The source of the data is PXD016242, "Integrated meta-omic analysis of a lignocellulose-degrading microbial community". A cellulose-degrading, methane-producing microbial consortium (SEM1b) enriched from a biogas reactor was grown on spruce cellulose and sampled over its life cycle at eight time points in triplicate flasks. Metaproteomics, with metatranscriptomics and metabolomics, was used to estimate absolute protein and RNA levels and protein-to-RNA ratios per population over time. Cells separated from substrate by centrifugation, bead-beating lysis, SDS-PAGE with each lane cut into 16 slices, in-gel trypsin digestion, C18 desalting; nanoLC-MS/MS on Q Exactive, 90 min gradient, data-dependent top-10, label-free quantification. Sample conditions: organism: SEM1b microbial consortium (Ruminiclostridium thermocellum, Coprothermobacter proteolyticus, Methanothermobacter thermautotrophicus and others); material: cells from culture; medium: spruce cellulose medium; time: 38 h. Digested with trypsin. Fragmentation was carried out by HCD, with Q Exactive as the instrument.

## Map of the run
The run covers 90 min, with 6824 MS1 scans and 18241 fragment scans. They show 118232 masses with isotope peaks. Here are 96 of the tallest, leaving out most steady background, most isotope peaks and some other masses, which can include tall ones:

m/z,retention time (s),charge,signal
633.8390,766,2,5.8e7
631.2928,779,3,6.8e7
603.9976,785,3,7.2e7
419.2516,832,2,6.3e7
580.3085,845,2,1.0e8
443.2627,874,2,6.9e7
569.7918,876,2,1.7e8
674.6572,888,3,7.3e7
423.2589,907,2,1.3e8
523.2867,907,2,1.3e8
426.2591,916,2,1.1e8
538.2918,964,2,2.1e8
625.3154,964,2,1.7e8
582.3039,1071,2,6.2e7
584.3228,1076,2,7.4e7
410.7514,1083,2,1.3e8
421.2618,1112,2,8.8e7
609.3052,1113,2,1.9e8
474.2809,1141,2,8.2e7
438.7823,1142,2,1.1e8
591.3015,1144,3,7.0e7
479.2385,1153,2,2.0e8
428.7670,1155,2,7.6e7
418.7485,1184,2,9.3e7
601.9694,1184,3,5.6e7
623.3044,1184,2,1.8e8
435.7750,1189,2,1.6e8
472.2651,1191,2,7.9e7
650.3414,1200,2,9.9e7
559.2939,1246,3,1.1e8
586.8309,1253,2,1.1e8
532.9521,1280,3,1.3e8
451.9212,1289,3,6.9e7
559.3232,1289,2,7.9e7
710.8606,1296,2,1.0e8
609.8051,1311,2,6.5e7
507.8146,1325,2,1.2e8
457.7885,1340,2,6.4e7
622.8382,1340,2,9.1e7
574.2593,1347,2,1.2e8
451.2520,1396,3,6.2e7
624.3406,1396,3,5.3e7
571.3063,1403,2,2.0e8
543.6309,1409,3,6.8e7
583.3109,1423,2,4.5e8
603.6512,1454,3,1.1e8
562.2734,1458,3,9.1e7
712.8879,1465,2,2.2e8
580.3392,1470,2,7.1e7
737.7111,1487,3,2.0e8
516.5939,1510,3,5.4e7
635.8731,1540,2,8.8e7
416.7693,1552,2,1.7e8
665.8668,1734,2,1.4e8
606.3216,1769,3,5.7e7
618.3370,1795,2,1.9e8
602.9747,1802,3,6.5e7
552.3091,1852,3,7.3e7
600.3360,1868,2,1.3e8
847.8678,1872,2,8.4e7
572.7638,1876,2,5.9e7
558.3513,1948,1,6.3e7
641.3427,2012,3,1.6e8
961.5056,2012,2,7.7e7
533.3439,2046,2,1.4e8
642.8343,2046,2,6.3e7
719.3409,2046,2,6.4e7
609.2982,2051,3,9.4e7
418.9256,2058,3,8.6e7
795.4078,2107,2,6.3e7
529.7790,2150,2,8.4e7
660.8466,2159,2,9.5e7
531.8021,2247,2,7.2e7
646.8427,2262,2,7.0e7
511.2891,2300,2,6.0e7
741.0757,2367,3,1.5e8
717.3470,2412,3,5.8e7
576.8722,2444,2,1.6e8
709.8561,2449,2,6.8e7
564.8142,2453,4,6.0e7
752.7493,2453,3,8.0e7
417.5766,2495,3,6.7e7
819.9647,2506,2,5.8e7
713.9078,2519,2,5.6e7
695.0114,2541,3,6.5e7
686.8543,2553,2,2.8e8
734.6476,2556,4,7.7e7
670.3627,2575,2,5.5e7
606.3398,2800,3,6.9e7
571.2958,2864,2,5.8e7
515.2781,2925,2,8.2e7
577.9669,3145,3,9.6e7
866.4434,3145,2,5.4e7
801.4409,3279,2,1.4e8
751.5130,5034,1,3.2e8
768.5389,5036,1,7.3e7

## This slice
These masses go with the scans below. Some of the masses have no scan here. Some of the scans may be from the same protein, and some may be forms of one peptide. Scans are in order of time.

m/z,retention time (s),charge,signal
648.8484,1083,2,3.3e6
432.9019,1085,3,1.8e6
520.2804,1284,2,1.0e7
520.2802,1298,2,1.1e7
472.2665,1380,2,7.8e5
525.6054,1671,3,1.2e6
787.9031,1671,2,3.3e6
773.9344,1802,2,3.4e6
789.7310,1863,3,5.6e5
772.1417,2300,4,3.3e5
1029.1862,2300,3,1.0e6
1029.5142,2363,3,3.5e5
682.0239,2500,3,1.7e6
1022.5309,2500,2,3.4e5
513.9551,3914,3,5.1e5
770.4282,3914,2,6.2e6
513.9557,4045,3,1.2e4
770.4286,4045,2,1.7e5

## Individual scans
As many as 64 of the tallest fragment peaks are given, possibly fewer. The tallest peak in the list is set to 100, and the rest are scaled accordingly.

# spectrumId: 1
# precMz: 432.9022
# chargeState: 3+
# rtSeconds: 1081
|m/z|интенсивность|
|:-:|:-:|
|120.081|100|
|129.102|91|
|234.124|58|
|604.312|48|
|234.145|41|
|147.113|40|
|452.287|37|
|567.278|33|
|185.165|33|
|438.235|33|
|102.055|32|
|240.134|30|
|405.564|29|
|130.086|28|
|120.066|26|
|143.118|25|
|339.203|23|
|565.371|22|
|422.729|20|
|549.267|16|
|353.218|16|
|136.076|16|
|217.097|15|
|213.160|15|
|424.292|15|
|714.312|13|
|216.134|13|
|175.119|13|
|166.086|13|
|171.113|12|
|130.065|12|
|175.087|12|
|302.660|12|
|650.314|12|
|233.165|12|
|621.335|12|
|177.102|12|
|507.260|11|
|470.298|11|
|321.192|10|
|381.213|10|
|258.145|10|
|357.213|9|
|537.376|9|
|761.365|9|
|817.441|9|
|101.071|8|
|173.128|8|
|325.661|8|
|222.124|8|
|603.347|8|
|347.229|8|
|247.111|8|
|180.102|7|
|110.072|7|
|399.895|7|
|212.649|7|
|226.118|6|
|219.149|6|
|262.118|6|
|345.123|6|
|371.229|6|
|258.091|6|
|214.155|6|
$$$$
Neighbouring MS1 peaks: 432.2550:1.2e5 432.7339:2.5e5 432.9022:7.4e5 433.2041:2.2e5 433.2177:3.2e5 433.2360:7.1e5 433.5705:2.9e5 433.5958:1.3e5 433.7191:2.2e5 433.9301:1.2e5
Peptide: EKVILM[+15.9949]EGFSK
Chance of being right: 99%
Annotation: a1 = 102.055, imm(F) = 120.081, y1-H2O = 129.102, y1-NH3 = 130.086, y1 = 147.113, int VI-CO = 185.165, int VI = 213.160, y2-H2O = 216.134, y2 = 234.145, b2-H2O = 240.134, b2 = 258.145, b3-H2O = 339.203, b3 = 357.213, y3 = 381.213, y4 = 438.235, b4-H2O = 452.287, b4 = 470.298, y5-H2O = 549.267, b5-H2O = 565.371, y5 = 567.278, y6-CH4SO = 650.314, y6 = 714.312

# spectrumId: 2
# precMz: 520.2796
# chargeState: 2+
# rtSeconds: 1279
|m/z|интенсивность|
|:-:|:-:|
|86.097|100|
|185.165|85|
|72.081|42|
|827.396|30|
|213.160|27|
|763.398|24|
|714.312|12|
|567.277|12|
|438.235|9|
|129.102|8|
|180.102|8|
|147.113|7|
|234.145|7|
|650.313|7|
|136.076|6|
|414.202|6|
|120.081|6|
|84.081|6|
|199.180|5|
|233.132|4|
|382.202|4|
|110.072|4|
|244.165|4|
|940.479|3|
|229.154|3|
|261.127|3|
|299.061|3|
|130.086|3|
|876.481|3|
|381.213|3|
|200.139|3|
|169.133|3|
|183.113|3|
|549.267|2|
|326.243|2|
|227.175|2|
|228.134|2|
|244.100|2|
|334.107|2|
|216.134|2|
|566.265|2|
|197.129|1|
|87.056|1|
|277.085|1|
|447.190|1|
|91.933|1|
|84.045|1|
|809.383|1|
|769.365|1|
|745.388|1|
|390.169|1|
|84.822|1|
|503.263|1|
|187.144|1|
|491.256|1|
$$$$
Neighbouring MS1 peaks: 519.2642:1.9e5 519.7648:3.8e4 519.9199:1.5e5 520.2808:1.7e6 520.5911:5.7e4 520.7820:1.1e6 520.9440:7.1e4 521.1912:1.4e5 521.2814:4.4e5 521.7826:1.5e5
Against scan 1, the neutral mass is about 257.14 Da lighter. Recurring here: scan 1's y1, y2, y3, y4, y5 and y6. Shifted by that mass: scan 1's b4 to 213.160 (b2 here).
Peptide: VILM[+15.9949]EGFSK
Chance of being right: 99%
Annotation: imm(V) = 72.081, imm(E-H2O) = 84.045, imm(K-NH3) = 84.081, imm(L/I) = 86.097, imm(F) = 120.081, y1-H2O = 129.102, y1-NH3 = 130.086, y1 = 147.113, a2 = 185.165, int IL-CO = 199.180, b2 = 213.160, y2-H2O = 216.134, int IL = 227.175, int LM[+15.9949]-CO = 233.132, y2 = 234.145, int LM[+15.9949] = 261.127, int M[+15.9949]E = 277.085, b3 = 326.243, int M[+15.9949]EG = 334.107, y3 = 381.213, y7-CH4SO^2 = 382.202, int LM[+15.9949]E = 390.169, y7^2 = 414.202, y4 = 438.235, int LM[+15.9949]EG = 447.190, y5-H2O = 549.267, y5 = 567.277, y6-CH4SO = 650.313, y6 = 714.312, y7-CH4SO = 763.398, y7-H2O = 809.383, y7 = 827.396, y8-CH4SO = 876.481, y8 = 940.479

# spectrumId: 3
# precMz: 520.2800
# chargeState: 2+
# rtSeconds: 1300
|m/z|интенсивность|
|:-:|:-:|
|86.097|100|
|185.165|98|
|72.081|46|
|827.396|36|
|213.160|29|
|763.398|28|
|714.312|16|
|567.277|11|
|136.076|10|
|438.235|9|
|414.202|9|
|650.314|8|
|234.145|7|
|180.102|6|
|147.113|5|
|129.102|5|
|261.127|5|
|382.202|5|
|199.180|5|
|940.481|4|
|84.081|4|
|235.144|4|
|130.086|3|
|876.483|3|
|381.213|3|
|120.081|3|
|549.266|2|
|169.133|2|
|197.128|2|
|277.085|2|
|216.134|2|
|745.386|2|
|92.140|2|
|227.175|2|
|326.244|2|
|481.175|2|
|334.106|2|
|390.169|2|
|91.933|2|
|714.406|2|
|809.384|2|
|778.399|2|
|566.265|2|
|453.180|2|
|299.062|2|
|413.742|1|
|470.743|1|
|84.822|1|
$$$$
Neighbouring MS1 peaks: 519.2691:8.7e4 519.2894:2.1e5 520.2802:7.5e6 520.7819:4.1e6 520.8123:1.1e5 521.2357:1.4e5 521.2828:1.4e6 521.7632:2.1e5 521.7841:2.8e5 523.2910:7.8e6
Same precursor as scan 2 and at about the same time. Shared peaks include scan 2's y2, y3, y4, y5, y6, y7, y7^2 and y8.
Peptide: VILM[+15.9949]EGFSK
Chance of being right: 99%
Annotation: imm(V) = 72.081, imm(K-NH3) = 84.081, imm(L/I) = 86.097, imm(F) = 120.081, y1-H2O = 129.102, y1-NH3 = 130.086, y1 = 147.113, a2 = 185.165, int IL-CO = 199.180, b2 = 213.160, y2-H2O = 216.134, int IL = 227.175, y2 = 234.145, int LM[+15.9949] = 261.127, int M[+15.9949]E = 277.085, b3 = 326.244, int M[+15.9949]EG = 334.106, y3 = 381.213, y7-CH4SO^2 = 382.202, int LM[+15.9949]E = 390.169, y7^2 = 414.202, y4 = 438.235, y8^2 = 470.743, int M[+15.9949]EGF = 481.175, y5-H2O = 549.266, y5 = 567.277, y6-CH4SO = 650.314, y6 = 714.312, y7-CH4SO = 763.398, y7-H2O = 809.384, y7 = 827.396, y8-CH4SO = 876.483, y8 = 940.481

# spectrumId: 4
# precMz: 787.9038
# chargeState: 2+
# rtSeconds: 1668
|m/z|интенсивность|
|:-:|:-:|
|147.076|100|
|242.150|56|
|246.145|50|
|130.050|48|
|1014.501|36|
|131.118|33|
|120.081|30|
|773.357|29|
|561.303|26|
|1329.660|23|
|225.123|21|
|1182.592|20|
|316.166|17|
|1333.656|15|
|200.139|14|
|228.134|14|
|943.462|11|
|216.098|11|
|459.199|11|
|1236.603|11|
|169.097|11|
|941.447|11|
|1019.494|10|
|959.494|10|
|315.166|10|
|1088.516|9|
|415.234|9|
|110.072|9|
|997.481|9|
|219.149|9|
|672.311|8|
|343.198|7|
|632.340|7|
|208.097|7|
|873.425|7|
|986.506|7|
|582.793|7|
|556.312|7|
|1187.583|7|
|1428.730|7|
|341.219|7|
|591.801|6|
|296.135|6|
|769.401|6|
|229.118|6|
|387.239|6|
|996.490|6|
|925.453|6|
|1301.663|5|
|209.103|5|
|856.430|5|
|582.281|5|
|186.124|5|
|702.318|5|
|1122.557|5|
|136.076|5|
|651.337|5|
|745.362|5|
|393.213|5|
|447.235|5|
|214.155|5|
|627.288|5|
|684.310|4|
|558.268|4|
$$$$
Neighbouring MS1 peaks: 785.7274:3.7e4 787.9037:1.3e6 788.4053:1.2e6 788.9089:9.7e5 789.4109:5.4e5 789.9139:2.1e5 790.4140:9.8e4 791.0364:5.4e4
Peptide: LQTNVYSHAPAFVQ
Chance of being right: 99%
Annotation: imm(H) = 110.072, imm(F) = 120.081, y1-NH3 = 130.050, imm(Y) = 136.076, y1 = 147.076, int AP = 169.097, int HA = 209.103, a2 = 214.155, int TN = 216.098, b2-NH3 = 225.123, y2-H2O = 228.134, y2-NH3 = 229.118, b2 = 242.150, y2 = 246.145, int SHA = 296.135, int TNV = 315.166, int PAF = 316.166, b3 = 343.198, y3 = 393.213, int PAFV = 415.234, int YSHA = 459.199, b5 = 556.312, y5 = 561.303, b11-H2O^2 = 582.793, b11^2 = 591.801, y6 = 632.340, y7 = 769.401, y8 = 856.430, b8-H2O = 925.453, b8 = 943.462, a9 = 986.506, b9-H2O = 996.490, b9-NH3 = 997.481, b9 = 1014.501, y9 = 1019.494, b11 = 1182.592, a12 = 1301.663, b12 = 1329.660, y12 = 1333.656, b13 = 1428.730

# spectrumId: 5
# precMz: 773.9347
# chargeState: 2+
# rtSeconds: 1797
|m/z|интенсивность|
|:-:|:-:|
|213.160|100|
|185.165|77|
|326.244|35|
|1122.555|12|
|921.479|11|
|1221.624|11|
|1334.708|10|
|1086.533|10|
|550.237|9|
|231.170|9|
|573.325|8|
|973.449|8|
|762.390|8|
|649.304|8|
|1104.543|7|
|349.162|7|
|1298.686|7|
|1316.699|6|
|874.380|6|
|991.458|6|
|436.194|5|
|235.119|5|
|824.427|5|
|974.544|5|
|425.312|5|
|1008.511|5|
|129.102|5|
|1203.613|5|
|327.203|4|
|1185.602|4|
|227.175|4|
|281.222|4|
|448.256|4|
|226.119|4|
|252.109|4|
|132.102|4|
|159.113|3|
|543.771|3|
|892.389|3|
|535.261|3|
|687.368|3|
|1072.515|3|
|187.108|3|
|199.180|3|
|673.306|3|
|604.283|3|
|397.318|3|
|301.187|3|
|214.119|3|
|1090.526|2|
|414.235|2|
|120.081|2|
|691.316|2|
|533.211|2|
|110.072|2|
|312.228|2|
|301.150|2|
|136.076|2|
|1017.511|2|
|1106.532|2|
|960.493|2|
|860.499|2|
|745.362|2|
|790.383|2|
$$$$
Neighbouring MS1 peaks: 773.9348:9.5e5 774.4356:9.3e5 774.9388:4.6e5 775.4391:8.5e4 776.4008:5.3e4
Peptide: VIIVNSPHNPTGSVL
Chance of being right: 99%
Annotation: imm(H) = 110.072, y1 = 132.102, int SV-CO = 159.113, a2 = 185.165, int SV = 187.108, int II-CO = 199.180, b2 = 213.160, int VN = 214.119, int II = 227.175, y2 = 231.170, int PH = 235.119, int HN = 252.109, int VNS = 301.150, b3 = 326.244, int IVN = 327.203, int PHN = 349.162, a4 = 397.318, int IVNS = 414.235, b4 = 425.312, int NSPH = 436.194, y6 = 573.325, int PHNPTG = 604.283, y7 = 687.368, y8 = 824.427, b8 = 860.499, y9 = 921.479, b9 = 974.544, y10 = 1008.511, y11-H2O = 1104.543, y11 = 1122.555, y12-H2O = 1203.613, y12 = 1221.624, b13-H2O = 1298.686, b13 = 1316.699, y13 = 1334.708

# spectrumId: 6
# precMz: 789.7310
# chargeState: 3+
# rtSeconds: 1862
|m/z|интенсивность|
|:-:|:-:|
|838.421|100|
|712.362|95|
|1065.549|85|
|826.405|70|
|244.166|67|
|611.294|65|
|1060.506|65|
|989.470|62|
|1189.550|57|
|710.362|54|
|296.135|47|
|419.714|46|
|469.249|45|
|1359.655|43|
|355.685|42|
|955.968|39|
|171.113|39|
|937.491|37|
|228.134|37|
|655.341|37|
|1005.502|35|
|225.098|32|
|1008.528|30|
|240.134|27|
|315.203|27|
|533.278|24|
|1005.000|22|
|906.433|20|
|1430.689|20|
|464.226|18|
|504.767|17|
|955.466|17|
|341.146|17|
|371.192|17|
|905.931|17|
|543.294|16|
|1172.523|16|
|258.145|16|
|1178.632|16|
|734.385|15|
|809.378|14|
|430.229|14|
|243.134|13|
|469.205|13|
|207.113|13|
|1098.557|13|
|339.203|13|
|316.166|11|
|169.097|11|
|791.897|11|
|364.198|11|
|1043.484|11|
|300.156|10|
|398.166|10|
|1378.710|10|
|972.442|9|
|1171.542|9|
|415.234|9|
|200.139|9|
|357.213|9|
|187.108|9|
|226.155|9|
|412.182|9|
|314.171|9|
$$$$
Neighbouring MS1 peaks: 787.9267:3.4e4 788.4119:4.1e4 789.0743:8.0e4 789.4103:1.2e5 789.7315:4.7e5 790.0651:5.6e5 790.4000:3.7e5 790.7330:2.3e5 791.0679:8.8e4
Peptide: SHAPAFVQVAGIEAYNGPQDAPK
Chance of being right: 99%
Annotation: int AP = 169.097, int VA = 171.113, int VQ-CO = 200.139, b2 = 225.098, y2-H2O = 226.155, int VQ = 228.134, int APA = 240.134, int IE = 243.134, y2 = 244.166, b3 = 296.135, int GIE = 300.156, int IEA = 314.171, y3 = 315.203, int PAF = 316.166, int PQD = 341.146, b7^2 = 355.685, int AGIE = 371.192, int GPQD = 398.166, int PQDA = 412.182, int PAFV = 415.234, b8^2 = 419.714, y4 = 430.229, b5 = 464.226, b9^2 = 469.249, b10^2 = 504.767, b11^2 = 533.278, int PAFVQ = 543.294, b6 = 611.294, y6 = 655.341, b7 = 710.362, y7 = 712.362, y8-NH3 = 809.378, y8 = 826.405, b8 = 838.421, b9 = 937.491, y9-NH3 = 972.442, y9 = 989.470, b10 = 1008.528, y10-NH3 = 1043.484, y10 = 1060.506, b11 = 1065.549, y11-H2O = 1171.542, y11-NH3 = 1172.523, b12 = 1178.632, y11 = 1189.550, y13 = 1359.655, b14 = 1378.710, y14 = 1430.689

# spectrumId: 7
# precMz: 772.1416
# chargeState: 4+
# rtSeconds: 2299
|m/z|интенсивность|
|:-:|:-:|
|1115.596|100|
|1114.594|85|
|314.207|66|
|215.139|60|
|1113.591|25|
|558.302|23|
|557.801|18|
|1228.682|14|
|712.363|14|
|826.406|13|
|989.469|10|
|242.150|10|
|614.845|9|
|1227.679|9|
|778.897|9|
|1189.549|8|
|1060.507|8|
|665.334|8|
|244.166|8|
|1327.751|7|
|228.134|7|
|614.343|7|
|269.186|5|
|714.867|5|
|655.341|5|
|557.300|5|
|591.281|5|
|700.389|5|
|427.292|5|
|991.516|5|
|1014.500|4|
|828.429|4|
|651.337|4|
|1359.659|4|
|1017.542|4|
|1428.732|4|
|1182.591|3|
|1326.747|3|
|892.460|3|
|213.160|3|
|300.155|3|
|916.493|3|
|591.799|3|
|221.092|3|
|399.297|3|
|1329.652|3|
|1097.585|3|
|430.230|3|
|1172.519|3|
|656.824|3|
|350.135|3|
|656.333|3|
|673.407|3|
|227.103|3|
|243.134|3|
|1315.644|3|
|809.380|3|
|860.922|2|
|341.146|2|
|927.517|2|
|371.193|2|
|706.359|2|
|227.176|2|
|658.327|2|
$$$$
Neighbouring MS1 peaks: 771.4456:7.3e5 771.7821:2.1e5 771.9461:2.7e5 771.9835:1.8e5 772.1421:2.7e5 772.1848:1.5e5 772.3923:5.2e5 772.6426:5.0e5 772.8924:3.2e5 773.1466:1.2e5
Against scan 6, the neutral mass is about 718.37 Da heavier. The peaks in common include that scan's y4, y6, y7, y8, y9, y10, y11 and y13. Shifted by that mass, divided by the ion's charge: scan 6's b3 to 1014.500 (b9 here), b5 to 1182.591 (b11 here), b6 to 1329.652 (b12 here), b7 to 1428.732 (b13 here), b7^2 to 714.867 (b13^2 here).
Peptide: LQTNVYSHAPAFVQVAGIEAYNGPQDAPK
Chance of being right: 99%
Annotation: int VAG = 228.134, b2 = 242.150, y2 = 244.166, int GIE = 300.155, int PQD = 341.146, int AGIE = 371.193, y4 = 430.230, b11^2 = 591.799, y6 = 655.341, b12-H2O^2 = 656.333, b12-NH3^2 = 656.824, b12^2 = 665.334, b13-NH3^2 = 706.359, y7 = 712.363, b13^2 = 714.867, b14^2 = 778.897, y8-NH3 = 809.380, y8 = 826.406, b15^2 = 828.429, b17^2 = 892.460, y9 = 989.469, b9 = 1014.500, y10 = 1060.507, y11-NH3 = 1172.519, b11 = 1182.591, y11 = 1189.549, b12 = 1329.652, y13 = 1359.659, b13 = 1428.732

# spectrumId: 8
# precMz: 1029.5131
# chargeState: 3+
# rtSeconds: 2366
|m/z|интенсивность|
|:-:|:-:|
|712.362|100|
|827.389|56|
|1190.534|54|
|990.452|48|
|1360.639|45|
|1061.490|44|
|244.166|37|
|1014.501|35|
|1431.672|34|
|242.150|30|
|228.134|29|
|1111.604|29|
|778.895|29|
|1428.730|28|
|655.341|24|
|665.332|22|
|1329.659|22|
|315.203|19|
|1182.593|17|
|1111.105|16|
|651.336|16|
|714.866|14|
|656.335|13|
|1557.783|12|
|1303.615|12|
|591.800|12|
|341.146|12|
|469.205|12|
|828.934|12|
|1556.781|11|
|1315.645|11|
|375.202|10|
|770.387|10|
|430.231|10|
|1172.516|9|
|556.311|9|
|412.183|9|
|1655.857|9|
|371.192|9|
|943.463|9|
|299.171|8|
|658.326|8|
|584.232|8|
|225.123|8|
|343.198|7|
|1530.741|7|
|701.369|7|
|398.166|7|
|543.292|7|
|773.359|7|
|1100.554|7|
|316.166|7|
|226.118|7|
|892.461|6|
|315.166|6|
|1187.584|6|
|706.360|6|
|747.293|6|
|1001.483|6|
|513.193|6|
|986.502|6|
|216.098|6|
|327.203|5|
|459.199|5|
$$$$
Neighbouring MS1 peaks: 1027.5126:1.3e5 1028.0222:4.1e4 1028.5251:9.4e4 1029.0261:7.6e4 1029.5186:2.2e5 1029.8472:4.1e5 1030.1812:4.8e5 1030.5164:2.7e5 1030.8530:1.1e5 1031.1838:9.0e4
Against scan 7, the neutral mass is about 0.98 Da heavier. Recurring here: scan 7's b13, b13^2, b14^2, b17^2, y2, y4, y6 and y7. Moved by the same mass: scan 7's y8 to 827.389, y9 to 990.452, y10 to 1061.490, y11 to 1190.534, y13 to 1360.639.
Peptide: LQTNVYSHAPAFVQVAGIEAYN[+0.9840]GPQDAPK
Chance of being right: 99%
Annotation: int TN = 216.098, b2-NH3 = 225.123, int PQ = 226.118, int VQ = 228.134, b2 = 242.150, y2 = 244.166, int QVA = 299.171, int TNV = 315.166, y3 = 315.203, int PAF = 316.166, int VQV = 327.203, int PQD = 341.146, b3 = 343.198, int AGIE = 371.192, int FVQ = 375.202, int N[+0.9840]GPQ = 398.166, int PQDA = 412.183, y4 = 430.231, int YSHA = 459.199, int PAFVQ = 543.292, b5 = 556.311, b11^2 = 591.800, y6 = 655.341, b12^2 = 665.332, b6-H2O = 701.369, b13-NH3^2 = 706.360, y7 = 712.362, b13^2 = 714.866, b14-NH3^2 = 770.387, b14^2 = 778.895, y8 = 827.389, b17^2 = 892.461, b8 = 943.463, a9 = 986.502, y9 = 990.452, b9 = 1014.501, y10 = 1061.490, y11-H2O = 1172.516, b11 = 1182.593, y11 = 1190.534, y12 = 1303.615, y25^2 = 1315.645, b12 = 1329.659, y13 = 1360.639, b13 = 1428.730, y14 = 1431.672, y15 = 1530.741, b14 = 1556.781, b14 M+1 = 1557.783, b15 = 1655.857

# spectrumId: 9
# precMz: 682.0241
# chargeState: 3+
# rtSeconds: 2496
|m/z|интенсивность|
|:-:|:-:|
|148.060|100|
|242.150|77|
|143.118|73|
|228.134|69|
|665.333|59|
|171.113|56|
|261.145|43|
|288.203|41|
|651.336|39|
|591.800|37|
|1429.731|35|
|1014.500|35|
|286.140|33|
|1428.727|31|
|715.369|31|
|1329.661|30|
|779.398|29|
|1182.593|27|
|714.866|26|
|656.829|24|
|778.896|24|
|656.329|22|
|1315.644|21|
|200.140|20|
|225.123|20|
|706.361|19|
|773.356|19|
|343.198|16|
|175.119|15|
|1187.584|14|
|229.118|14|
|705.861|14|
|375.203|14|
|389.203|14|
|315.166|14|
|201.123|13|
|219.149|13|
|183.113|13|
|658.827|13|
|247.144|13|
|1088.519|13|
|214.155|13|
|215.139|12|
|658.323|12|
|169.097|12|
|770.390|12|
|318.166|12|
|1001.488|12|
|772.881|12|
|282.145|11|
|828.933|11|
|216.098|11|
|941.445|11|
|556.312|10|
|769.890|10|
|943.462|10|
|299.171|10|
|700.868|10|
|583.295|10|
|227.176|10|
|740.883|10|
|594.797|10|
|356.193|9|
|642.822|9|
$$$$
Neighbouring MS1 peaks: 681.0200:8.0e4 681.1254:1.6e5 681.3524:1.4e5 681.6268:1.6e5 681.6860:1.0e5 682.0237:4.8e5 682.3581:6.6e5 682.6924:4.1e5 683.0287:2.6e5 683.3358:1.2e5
Compared with scan 4, this peptide measures about 469.26 Da heavier. Recurring here: scan 4's b3, b5, b8, b9, b11, b11^2, b12 and b13.
Peptide: LQTNVYSHAPAFVQVAGIE
Chance of being right: 99%
Annotation: int VA-CO = 143.118, y1 = 148.060, int AP = 169.097, int VA = 171.113, int VQ-CO = 200.140, a2 = 214.155, int TN = 216.098, int FV-CO = 219.149, b2-NH3 = 225.123, int VQ = 228.134, b2 = 242.150, int FV = 247.144, y2 = 261.145, int QVA = 299.171, int TNV = 315.166, y3 = 318.166, b3 = 343.198, int QVAG = 356.193, int FVQ = 375.203, y4 = 389.203, b5 = 556.312, b11^2 = 591.800, b12-H2O^2 = 656.329, b12-H2O^2 M+1 = 656.829, b12^2 = 665.333, b13-H2O^2 = 705.861, b13-NH3^2 = 706.361, b13^2 = 714.866, b13^2 M+1 = 715.369, b14-H2O^2 = 769.890, b14-NH3^2 = 770.390, b14^2 = 778.896, b14^2 M+1 = 779.398, b8 = 943.462, b9 = 1014.500, b11 = 1182.593, b12 = 1329.661, b13 = 1428.727, b13 M+1 = 1429.731

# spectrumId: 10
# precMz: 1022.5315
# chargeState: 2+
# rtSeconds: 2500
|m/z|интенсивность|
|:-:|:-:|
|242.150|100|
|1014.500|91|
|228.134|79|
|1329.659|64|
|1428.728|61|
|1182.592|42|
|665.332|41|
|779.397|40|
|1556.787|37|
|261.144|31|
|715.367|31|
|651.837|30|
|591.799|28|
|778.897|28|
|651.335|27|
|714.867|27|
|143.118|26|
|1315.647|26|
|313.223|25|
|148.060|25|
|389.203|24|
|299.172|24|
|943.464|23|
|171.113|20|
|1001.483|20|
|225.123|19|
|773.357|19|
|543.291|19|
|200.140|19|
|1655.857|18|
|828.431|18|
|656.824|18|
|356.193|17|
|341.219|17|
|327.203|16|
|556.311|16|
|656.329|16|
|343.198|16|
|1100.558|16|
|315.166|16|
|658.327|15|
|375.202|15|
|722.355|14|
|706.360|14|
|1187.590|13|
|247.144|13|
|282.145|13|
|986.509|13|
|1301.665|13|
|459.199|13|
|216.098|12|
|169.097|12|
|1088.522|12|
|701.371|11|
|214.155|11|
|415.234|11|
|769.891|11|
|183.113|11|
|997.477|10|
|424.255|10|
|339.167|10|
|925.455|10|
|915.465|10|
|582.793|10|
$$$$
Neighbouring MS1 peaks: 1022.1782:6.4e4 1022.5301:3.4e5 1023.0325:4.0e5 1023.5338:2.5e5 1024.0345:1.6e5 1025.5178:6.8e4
Same neutral mass as scan 9, in a different charge state and at about the same time. Shared peaks include that scan's b12, b12^2, b13, b13^2, b14^2, y1, y2 and y4.
Peptide: LQTNVYSHAPAFVQVAGIE
Chance of being right: 98%
Annotation: int VA-CO = 143.118, y1 = 148.060, int AP = 169.097, int VA = 171.113, int VQ-CO = 200.140, a2 = 214.155, int TN = 216.098, b2-NH3 = 225.123, int VQ = 228.134, b2 = 242.150, int FV = 247.144, y2 = 261.144, int QVA = 299.172, int TNV = 315.166, int VQV = 327.203, int VAGI = 341.219, b3 = 343.198, int QVAG = 356.193, int FVQ = 375.202, y4 = 389.203, int PAFV = 415.234, int YSHA = 459.199, int PAFVQ = 543.291, b5 = 556.311, b11-H2O^2 = 582.793, b11^2 = 591.799, b12-H2O^2 = 656.329, b12-NH3^2 = 656.824, b12^2 = 665.332, b13-NH3^2 = 706.360, b13^2 = 714.867, b13^2 M+1 = 715.367, b14-H2O^2 = 769.891, b14^2 = 778.897, b14^2 M+1 = 779.397, b15^2 = 828.431, a8 = 915.465, b8-H2O = 925.455, b8 = 943.464, a9 = 986.509, b9-NH3 = 997.477, b9 = 1014.500, b11 = 1182.592, a12 = 1301.665, b12 = 1329.659, b13 = 1428.728, b14 = 1556.787, b15 = 1655.857

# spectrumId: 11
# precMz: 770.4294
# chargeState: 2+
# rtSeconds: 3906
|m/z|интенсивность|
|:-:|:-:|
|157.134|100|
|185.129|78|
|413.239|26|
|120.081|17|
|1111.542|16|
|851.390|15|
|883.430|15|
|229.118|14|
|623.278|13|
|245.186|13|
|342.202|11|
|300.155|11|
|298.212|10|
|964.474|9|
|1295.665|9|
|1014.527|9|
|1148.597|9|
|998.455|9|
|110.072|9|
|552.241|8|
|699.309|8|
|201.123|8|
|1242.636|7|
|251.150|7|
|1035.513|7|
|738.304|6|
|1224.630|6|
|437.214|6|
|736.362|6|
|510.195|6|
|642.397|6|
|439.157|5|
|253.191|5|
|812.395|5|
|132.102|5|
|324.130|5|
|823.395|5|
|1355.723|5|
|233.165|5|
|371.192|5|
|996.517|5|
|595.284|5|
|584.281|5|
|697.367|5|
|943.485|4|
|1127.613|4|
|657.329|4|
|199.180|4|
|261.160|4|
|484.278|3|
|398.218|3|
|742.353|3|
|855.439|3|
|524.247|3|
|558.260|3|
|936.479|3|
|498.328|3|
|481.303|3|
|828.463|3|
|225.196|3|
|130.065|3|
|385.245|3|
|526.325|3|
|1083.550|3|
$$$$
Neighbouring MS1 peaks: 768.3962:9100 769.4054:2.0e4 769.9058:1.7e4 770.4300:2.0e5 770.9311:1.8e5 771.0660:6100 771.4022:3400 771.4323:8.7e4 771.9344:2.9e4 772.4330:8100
Peptide: AILDLADGEHLFIL
Chance of being right: 99%
Annotation: imm(H) = 110.072, imm(F) = 120.081, y1 = 132.102, a2 = 157.134, b2 = 185.129, int LD-CO = 201.123, int LD = 229.118, int LF-CO = 233.165, y2 = 245.186, int HL = 251.150, int LF = 261.160, b3 = 298.212, int DLA = 300.155, int GEH = 324.130, int ILD = 342.202, a4 = 385.245, int HLF = 398.218, b4 = 413.239, int GEHL = 437.214, int DGEH = 439.157, a5 = 498.328, b5 = 526.325, y5 = 642.397, y7 = 828.463, y8 = 943.485, y9-H2O = 996.517, y9 = 1014.527, b10 = 1035.513, y10 = 1127.613, b11 = 1148.597, y11-H2O = 1224.630, y11 = 1242.636, b12 = 1295.665, y12 = 1355.723

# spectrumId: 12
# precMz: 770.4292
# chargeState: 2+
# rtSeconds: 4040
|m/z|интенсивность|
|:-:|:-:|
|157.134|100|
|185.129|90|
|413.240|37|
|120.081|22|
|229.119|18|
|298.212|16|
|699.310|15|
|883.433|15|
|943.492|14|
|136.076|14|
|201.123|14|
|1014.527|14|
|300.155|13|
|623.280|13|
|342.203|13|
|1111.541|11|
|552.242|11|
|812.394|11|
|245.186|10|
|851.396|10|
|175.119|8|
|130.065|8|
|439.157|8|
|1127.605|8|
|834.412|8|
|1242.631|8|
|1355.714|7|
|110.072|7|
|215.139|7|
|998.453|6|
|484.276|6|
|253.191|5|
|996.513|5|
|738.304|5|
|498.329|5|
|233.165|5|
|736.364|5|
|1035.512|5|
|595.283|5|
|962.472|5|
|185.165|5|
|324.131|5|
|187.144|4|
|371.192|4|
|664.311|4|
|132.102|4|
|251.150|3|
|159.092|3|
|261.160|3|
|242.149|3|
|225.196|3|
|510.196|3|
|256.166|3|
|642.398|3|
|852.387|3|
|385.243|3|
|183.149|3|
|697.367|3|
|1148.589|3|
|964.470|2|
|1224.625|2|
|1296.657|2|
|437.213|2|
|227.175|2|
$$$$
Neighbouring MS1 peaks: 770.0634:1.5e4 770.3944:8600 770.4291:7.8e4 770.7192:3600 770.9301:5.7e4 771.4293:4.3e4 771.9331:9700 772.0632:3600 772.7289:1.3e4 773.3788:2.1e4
The same precursor as scan 11, but 2 min later. The peaks in common include scan 11's y1, y2, y5, y8, y9, y10, y11 and y12.
Peptide: AILDLADGEHLFIL
Chance of being right: 99%
Annotation: imm(H) = 110.072, imm(F) = 120.081, y1 = 132.102, a2 = 157.134, b2 = 185.129, int LD-CO = 201.123, y2-H2O = 227.175, int LD = 229.119, int LF-CO = 233.165, y2 = 245.186, int HL = 251.150, int LF = 261.160, b3 = 298.212, int DLA = 300.155, int GEH = 324.131, int ILD = 342.203, a4 = 385.243, b4 = 413.240, int GEHL = 437.213, int DGEH = 439.157, y5 = 642.398, y8 = 943.492, y9-H2O = 996.513, y9 = 1014.527, b10 = 1035.512, y10 = 1127.605, b11 = 1148.589, y11-H2O = 1224.625, y11 = 1242.631, y12 = 1355.714

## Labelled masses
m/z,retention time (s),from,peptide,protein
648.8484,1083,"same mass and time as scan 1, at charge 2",EKVILM[+15.9949]EGFSK,Aminotransferase (B5Y9Q5)
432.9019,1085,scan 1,EKVILM[+15.9949]EGFSK,Aminotransferase (B5Y9Q5)
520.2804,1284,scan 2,VILM[+15.9949]EGFSK,Aminotransferase (B5Y9Q5)
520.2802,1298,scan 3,VILM[+15.9949]EGFSK,Aminotransferase (B5Y9Q5)
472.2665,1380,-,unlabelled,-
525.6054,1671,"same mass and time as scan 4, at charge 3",LQTNVYSHAPAFVQ,Aminotransferase (B5Y9Q5)
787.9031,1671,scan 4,LQTNVYSHAPAFVQ,Aminotransferase (B5Y9Q5)
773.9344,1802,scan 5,VIIVNSPHNPTGSVL,Aminotransferase (B5Y9Q5)
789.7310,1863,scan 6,SHAPAFVQVAGIEAYNGPQDAPK,Aminotransferase (B5Y9Q5)
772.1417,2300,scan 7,LQTNVYSHAPAFVQVAGIEAYNGPQDAPK,Aminotransferase (B5Y9Q5)
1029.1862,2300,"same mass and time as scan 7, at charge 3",LQTNVYSHAPAFVQVAGIEAYNGPQDAPK,Aminotransferase (B5Y9Q5)
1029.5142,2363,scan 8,LQTNVYSHAPAFVQVAGIEAYN[+0.9840]GPQDAPK,Aminotransferase (B5Y9Q5)
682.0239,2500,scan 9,LQTNVYSHAPAFVQVAGIE,Aminotransferase (B5Y9Q5)
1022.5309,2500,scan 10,LQTNVYSHAPAFVQVAGIE,Aminotransferase (B5Y9Q5)
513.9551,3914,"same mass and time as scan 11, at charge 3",AILDLADGEHLFIL,Aminotransferase (B5Y9Q5)
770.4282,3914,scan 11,AILDLADGEHLFIL,Aminotransferase (B5Y9Q5)
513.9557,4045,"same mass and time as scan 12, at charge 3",AILDLADGEHLFIL,Aminotransferase (B5Y9Q5)
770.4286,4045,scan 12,AILDLADGEHLFIL,Aminotransferase (B5Y9Q5)

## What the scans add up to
- Scans 1, 2, 3, 4, 5, 6, 7, 8, 9, 10, 11 and 12: 8 peptides of Aminotransferase (COPRO5265_1194, B5Y9Q5, Coprothermobacter proteolyticus). These scans cover residues 167-181, 188-201, 227-237 and 262-290 of its 391 residues.